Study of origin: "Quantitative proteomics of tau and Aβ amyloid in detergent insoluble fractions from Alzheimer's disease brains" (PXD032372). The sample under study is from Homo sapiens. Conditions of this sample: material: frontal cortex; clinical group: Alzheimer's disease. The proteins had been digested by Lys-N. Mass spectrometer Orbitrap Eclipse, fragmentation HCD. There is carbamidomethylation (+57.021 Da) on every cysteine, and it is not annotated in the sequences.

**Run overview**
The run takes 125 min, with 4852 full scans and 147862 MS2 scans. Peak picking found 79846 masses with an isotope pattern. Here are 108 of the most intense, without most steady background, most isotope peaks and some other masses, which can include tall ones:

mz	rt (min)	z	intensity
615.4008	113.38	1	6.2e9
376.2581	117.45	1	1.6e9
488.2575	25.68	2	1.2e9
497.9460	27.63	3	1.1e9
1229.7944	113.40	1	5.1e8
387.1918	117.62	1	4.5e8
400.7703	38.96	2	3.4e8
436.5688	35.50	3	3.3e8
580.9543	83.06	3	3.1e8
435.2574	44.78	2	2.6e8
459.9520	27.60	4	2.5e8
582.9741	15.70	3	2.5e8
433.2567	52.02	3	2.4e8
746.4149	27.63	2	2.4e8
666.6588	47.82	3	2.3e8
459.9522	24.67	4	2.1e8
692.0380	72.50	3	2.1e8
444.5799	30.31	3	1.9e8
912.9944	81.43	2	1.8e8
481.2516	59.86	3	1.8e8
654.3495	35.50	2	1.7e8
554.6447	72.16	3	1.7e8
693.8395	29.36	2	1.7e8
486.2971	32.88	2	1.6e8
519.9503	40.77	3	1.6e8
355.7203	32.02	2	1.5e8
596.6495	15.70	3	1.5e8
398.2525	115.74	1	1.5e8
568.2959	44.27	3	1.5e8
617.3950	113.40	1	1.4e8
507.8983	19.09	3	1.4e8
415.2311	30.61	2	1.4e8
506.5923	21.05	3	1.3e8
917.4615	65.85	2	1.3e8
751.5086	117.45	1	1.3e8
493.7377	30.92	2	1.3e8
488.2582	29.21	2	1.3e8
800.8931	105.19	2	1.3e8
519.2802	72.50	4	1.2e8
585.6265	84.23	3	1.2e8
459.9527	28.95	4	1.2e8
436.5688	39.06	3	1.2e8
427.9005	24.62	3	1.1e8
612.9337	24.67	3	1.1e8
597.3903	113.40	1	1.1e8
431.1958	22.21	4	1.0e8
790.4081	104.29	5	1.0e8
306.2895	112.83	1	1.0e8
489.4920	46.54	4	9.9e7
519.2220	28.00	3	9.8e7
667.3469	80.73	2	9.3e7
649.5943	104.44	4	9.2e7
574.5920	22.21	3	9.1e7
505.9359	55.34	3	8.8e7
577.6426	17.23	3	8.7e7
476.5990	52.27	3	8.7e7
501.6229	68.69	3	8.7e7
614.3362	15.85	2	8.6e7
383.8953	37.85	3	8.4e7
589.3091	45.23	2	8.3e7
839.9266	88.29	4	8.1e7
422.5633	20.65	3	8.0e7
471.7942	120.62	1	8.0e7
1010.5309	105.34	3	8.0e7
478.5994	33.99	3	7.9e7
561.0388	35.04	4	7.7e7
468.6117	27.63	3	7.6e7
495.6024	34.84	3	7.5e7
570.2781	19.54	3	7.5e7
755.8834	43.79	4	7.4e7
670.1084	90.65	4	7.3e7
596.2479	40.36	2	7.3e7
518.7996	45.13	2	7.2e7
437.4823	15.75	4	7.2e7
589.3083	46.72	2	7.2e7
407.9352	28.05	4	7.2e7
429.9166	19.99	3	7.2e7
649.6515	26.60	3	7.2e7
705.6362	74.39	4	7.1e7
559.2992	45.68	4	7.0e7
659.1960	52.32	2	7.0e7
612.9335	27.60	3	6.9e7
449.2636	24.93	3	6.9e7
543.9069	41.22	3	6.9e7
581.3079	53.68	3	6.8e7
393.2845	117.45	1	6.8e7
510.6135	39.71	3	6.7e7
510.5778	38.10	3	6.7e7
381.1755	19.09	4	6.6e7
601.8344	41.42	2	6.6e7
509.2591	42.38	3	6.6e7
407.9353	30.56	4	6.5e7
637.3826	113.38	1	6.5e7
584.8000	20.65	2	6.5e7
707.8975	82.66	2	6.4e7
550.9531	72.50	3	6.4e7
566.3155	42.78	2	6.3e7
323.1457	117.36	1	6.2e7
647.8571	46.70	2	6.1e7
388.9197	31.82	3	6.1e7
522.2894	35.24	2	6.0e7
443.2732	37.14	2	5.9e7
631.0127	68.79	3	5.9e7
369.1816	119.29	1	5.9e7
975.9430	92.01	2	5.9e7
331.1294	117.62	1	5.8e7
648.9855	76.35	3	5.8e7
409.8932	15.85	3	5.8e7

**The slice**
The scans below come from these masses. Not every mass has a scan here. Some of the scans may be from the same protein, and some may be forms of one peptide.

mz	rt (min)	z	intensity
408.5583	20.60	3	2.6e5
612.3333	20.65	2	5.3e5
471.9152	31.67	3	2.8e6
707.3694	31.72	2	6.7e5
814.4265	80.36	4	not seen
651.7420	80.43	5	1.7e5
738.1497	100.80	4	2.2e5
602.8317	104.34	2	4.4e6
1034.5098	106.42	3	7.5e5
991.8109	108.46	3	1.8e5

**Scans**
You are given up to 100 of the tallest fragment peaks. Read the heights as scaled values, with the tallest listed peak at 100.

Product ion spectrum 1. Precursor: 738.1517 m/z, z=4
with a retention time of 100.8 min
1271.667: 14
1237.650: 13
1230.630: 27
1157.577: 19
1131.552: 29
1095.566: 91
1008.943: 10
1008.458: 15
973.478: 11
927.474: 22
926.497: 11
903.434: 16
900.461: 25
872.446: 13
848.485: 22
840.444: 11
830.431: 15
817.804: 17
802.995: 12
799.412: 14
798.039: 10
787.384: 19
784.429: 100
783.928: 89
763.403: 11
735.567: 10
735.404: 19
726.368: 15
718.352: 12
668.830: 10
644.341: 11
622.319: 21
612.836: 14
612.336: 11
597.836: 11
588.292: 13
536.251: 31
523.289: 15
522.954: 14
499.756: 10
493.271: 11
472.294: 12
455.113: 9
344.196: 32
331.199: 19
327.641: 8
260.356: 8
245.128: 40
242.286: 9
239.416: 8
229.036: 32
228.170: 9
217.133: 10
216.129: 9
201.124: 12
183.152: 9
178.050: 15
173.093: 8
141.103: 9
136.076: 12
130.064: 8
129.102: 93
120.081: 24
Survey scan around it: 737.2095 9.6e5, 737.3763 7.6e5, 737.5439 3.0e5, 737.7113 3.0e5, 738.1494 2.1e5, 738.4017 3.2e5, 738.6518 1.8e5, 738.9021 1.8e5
Likeliest peptide: KEFMPPGLQELIPFVKPAPIEQEPSK (almost certain)
Protein: Serine--tRNA ligase, cytoplasmic (SARS1, P49591)
Peak assignments: 120.081 is imm(F) | 129.102 is y1-18 | 331.199 is y3 | 344.196 is int PFV | 472.294 is int PFVK | 499.756 is y9^2 | 522.954 is y14^3 | 523.289 is y14^3 13C | 536.251 is b4 | 588.292 is y5 | 612.336 is y11^2 | 612.836 is y11^2 13C | 622.319 is int PPGLQE | 735.404 is y13^2 | 783.928 is y14^2 | 784.429 is y14^2 13C | 787.384 is b7 | 830.431 is y7 | 900.461 is b8 | 927.474 is y8 | 1095.566 is y10 | 1157.577 is b10

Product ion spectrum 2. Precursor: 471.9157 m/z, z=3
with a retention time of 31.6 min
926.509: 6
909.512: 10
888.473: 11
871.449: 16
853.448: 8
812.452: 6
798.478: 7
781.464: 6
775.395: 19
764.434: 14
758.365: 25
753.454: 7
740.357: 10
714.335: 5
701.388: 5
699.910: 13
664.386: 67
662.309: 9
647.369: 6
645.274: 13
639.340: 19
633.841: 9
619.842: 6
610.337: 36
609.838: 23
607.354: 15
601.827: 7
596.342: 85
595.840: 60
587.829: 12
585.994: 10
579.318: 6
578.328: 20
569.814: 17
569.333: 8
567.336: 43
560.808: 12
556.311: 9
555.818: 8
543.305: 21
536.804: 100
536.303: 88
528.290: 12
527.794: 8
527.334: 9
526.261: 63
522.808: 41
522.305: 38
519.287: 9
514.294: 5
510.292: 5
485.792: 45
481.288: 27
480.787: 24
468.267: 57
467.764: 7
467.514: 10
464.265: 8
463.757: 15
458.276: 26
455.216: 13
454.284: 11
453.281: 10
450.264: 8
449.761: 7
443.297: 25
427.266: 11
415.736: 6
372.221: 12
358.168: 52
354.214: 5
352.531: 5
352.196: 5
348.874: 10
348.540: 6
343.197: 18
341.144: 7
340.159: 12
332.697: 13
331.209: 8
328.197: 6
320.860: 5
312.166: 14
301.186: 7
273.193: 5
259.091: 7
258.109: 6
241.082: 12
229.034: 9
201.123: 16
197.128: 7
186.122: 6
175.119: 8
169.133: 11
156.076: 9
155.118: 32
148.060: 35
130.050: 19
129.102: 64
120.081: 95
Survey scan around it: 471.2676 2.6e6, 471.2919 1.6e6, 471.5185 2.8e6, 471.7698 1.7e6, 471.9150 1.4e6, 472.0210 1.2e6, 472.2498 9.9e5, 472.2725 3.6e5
Likeliest peptide: KGGDPALIRETQE (almost certain)
Protein: Serine--tRNA ligase, cytoplasmic (SARS1, P49591)
Peak assignments: 130.050 is y1-18 | 148.060 is y1 | 186.122 is b2 | 258.109 is y2-18 | 259.091 is y2-17 | 340.159 is b4-18 | 341.144 is b4-17 | 358.168 is b4 | 455.216 is b5 | 510.292 is b10-18^2 | 519.287 is b10^2 | 526.261 is b6 | 560.808 is b11-18^2 | 569.814 is b11^2 | 633.841 is b12^2 | 639.340 is b7 | 645.274 is y5-17 | 662.309 is y5 | 758.365 is y6-17 | 775.395 is y6 | 871.449 is y7-17 | 888.473 is y7

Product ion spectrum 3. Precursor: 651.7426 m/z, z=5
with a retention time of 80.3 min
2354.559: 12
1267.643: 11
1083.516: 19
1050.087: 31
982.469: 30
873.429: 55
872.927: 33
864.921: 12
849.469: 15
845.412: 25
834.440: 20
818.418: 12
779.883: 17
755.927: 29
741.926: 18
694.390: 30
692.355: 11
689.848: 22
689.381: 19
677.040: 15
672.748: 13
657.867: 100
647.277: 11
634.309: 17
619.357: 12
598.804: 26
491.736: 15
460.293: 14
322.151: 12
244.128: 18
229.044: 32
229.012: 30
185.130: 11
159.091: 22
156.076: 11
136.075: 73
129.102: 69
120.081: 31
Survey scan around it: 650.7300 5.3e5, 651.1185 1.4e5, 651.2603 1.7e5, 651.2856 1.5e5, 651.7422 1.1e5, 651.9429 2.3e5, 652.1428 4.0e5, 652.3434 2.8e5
Likeliest peptide: KAIFQTIQNRNPVWYQALTHGLNEEQR (highly likely)
Protein: Importin-7 (IPO7, O95373)
Peak assignments: 120.081 is imm(F) | 136.075 is imm(Y) | 159.091 is imm(W) | 460.293 is b4 | 491.736 is y8^2 | 598.804 is y10^2 | 657.867 is b11^2 | 755.927 is b13^2 | 779.883 is y13^2 | 845.412 is y7 | 872.927 is y14^2 | 873.429 is y14^2 13C | 982.469 is y8 | 1083.516 is y9 | 1267.643 is y11

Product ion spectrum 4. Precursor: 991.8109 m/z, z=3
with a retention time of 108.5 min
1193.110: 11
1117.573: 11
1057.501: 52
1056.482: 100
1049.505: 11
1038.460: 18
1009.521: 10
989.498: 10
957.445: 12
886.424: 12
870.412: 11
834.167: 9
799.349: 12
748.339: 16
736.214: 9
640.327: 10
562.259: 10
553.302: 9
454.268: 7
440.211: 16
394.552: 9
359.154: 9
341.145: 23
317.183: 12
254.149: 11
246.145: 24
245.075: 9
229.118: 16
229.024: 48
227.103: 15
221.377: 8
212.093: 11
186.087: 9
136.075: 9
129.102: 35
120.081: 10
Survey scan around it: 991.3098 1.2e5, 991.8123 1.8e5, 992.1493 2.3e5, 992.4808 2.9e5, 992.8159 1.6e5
Likeliest peptide: KEPVGDDESVPENVLSFDDLTADALANL (about even)
Protein: Serine--tRNA ligase, cytoplasmic (SARS1, P49591), if the peptide is right
Peak assignments: 120.081 is imm(F) | 229.118 is y2-17 | 246.145 is y2 | 254.149 is int PVG | 317.183 is y3 | 341.145 is int PEN | 359.154 is int TADA | 440.211 is int VPEN | 454.268 is b4 | 553.302 is int PENVL | 640.327 is int PENVLS | 748.339 is b14^2 | 1038.460 is b10-18 | 1056.482 is b10

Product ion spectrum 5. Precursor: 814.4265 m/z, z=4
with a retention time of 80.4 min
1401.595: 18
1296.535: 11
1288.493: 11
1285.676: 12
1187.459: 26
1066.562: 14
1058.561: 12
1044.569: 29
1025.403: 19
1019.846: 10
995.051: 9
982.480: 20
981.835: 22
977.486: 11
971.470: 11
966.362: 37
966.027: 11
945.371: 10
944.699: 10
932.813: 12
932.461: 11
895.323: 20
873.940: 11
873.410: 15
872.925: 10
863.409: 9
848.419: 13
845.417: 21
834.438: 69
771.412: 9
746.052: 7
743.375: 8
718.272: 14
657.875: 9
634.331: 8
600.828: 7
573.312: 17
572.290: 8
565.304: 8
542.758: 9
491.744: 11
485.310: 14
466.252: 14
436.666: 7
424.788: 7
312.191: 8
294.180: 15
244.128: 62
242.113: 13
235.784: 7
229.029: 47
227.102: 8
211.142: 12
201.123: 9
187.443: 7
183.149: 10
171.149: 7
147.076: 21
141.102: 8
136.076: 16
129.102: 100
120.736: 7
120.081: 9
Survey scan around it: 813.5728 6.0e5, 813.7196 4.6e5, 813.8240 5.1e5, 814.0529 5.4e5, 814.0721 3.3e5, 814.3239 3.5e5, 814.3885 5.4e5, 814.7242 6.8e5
Same neutral mass as scan 3, in a different charge state and at about the same time. Shared peaks include that scan's b11^2, y7, y8, y8^2 and y14^2.
Likeliest peptide: KAIFQTIQNRNPVWYQALTHGLNEEQR (highly likely)
Protein: Importin-7 (IPO7, O95373)
Peak assignments: 120.081 is imm(F) | 136.076 is imm(Y) | 491.744 is y8^2 | 634.331 is y11^2 | 657.875 is b11^2 | 845.417 is y7 | 872.925 is y14^2 | 932.461 is y23^3 | 982.480 is y8

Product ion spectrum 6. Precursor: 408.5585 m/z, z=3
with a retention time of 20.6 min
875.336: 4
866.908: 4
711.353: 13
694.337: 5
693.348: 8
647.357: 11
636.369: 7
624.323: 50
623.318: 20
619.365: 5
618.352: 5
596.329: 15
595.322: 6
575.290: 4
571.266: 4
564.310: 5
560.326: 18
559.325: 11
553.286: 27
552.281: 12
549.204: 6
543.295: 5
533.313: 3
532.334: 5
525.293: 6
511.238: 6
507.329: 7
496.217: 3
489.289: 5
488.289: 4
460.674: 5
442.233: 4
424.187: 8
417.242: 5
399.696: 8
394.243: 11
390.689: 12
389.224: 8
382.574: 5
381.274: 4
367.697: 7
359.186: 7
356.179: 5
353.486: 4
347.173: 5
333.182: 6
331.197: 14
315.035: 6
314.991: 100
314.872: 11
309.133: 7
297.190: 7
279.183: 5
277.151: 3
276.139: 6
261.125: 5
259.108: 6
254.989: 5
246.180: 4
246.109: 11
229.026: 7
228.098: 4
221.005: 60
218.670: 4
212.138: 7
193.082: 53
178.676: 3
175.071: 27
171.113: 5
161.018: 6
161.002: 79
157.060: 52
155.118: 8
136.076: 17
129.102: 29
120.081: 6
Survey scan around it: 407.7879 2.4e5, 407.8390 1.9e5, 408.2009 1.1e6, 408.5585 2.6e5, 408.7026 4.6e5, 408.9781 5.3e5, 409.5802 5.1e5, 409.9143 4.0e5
Likeliest peptide: KPAPIEQEPSK (highly likely)
Protein: Serine--tRNA ligase, cytoplasmic (SARS1, P49591)
Peak assignments: 129.102 is y1-18 | 279.183 is b3-18 | 297.190 is b3 | 331.197 is y3 | 394.243 is b4 | 442.233 is y4-18 | 507.329 is b5 | 571.266 is y5-17 | 618.352 is b6-18 | 636.369 is b6

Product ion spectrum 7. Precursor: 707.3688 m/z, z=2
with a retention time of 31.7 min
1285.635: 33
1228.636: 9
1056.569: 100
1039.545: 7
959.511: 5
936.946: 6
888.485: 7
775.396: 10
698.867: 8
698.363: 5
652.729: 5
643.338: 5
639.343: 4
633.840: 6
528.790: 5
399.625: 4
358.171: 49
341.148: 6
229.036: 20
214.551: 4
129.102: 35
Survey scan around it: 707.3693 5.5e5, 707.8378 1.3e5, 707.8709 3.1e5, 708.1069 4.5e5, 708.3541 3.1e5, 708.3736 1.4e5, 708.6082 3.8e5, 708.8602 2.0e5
Same neutral mass as scan 2, in a different charge state and at about the same time. Shared peaks include that scan's b4, b7, b12^2, y6 and y7.
Likeliest peptide: KGGDPALIRETQE (almost certain)
Protein: Serine--tRNA ligase, cytoplasmic (SARS1, P49591)
Peak assignments: 341.148 is b4-17 | 358.171 is b4 | 528.790 is y9^2 | 633.840 is b12^2 | 639.343 is b7 | 698.363 is prec-18^2 | 698.867 is prec-17^2 | 775.396 is y6 | 888.485 is y7 | 959.511 is y8 | 1039.545 is y9-17 | 1056.569 is y9 | 1228.636 is y11 | 1285.635 is y12

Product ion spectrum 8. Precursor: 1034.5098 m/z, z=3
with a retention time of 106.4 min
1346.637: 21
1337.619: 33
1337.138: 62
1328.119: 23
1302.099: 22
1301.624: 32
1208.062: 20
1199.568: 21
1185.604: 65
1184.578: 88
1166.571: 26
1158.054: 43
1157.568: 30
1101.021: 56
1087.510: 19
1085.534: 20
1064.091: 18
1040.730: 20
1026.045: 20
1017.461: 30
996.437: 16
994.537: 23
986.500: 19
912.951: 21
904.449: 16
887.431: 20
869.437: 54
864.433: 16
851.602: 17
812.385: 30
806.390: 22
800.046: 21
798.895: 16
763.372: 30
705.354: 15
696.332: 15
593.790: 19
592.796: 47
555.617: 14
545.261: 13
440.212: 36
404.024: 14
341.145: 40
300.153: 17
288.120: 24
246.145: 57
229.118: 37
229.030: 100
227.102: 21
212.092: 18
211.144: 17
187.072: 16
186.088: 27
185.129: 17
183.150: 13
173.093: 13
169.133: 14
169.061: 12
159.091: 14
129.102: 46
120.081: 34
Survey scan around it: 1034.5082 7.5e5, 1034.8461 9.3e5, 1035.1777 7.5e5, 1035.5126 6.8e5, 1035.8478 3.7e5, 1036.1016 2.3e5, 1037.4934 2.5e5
Likeliest peptide: KKEPVGDDESVPENVLSFDDLTADALANL (highly likely)
Protein: Serine--tRNA ligase, cytoplasmic (SARS1, P49591)
Peak assignments: 120.081 is imm(F) | 129.102 is b2^2 | 229.118 is y2-17 | 246.145 is y2 | 288.120 is int TAD | 300.153 is y3-17 | 341.145 is int PEN | 440.212 is int VPEN | 592.796 is b11^2 | 812.385 is b15^2 | 869.437 is b8 | 1101.021 is b20^2 | 1157.568 is b21^2 | 1166.571 is b11-18 | 1184.578 is b11 | 1199.568 is b22-17^2 | 1208.062 is b22^2 | 1328.119 is b25-17^2

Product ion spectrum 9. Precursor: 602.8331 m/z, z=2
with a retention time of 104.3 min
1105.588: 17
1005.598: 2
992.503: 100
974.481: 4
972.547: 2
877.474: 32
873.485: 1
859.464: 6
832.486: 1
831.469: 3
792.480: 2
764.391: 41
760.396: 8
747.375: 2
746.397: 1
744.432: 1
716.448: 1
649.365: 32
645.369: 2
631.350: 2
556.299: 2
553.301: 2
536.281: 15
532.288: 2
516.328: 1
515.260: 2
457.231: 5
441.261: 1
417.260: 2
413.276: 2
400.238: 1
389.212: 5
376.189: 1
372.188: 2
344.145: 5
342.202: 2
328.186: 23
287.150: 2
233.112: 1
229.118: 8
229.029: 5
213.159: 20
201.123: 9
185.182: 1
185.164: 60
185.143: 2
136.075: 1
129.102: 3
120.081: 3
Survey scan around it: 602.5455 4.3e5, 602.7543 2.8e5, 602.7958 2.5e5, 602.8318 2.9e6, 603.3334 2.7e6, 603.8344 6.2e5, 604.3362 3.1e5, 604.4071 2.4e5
Likeliest peptide: VLDLDLFRVD (almost certain)
Protein: Serine--tRNA ligase, cytoplasmic (SARS1, P49591)
Peak assignments: 120.081 is imm(F) | 185.164 is a2 | 201.123 is int LD-28 | 213.159 is b2 | 229.118 is int LD | 233.112 is y2 | 328.186 is b3 | 342.202 is int LDL | 344.145 is int DLD | 372.188 is y3-17 | 376.189 is int DLF | 389.212 is y3 | 417.260 is int LFR | 457.231 is int LDLD | 516.328 is int LFRV | 532.288 is int DLFR | 536.281 is y4 | 553.301 is y9^2 | 556.299 is b5 | 631.350 is y5-18 | 649.365 is y5 | 764.391 is y6 | 859.464 is y7-18 | 877.474 is y7 | 972.547 is b8 | 992.503 is y8 | 1105.588 is y9

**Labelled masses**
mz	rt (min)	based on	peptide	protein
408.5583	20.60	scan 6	KPAPIEQEPSK	SARS1
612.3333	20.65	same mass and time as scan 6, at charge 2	KPAPIEQEPSK	SARS1
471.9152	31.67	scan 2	KGGDPALIRETQE	SARS1
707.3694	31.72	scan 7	KGGDPALIRETQE	SARS1
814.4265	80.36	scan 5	KAIFQTIQNRNPVWYQALTHGLNEEQR	IPO7
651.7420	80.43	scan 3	KAIFQTIQNRNPVWYQALTHGLNEEQR	IPO7
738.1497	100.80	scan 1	KEFMPPGLQELIPFVKPAPIEQEPSK	SARS1
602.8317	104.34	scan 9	VLDLDLFRVD	SARS1
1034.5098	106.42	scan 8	KKEPVGDDESVPENVLSFDDLTADALANL	SARS1
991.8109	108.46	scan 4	KEPVGDDESVPENVLSFDDLTADALANL (uncertain)	SARS1, if the peptide is right

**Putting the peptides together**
- Scans 1, 2, 6, 7, 8 and 9: 5 peptides of Serine--tRNA ligase, cytoplasmic (SARS1, P49591). These scans cover residues 2-24, 70-98 and 457-482 of its 514 residues. Scan 4 may belong here too.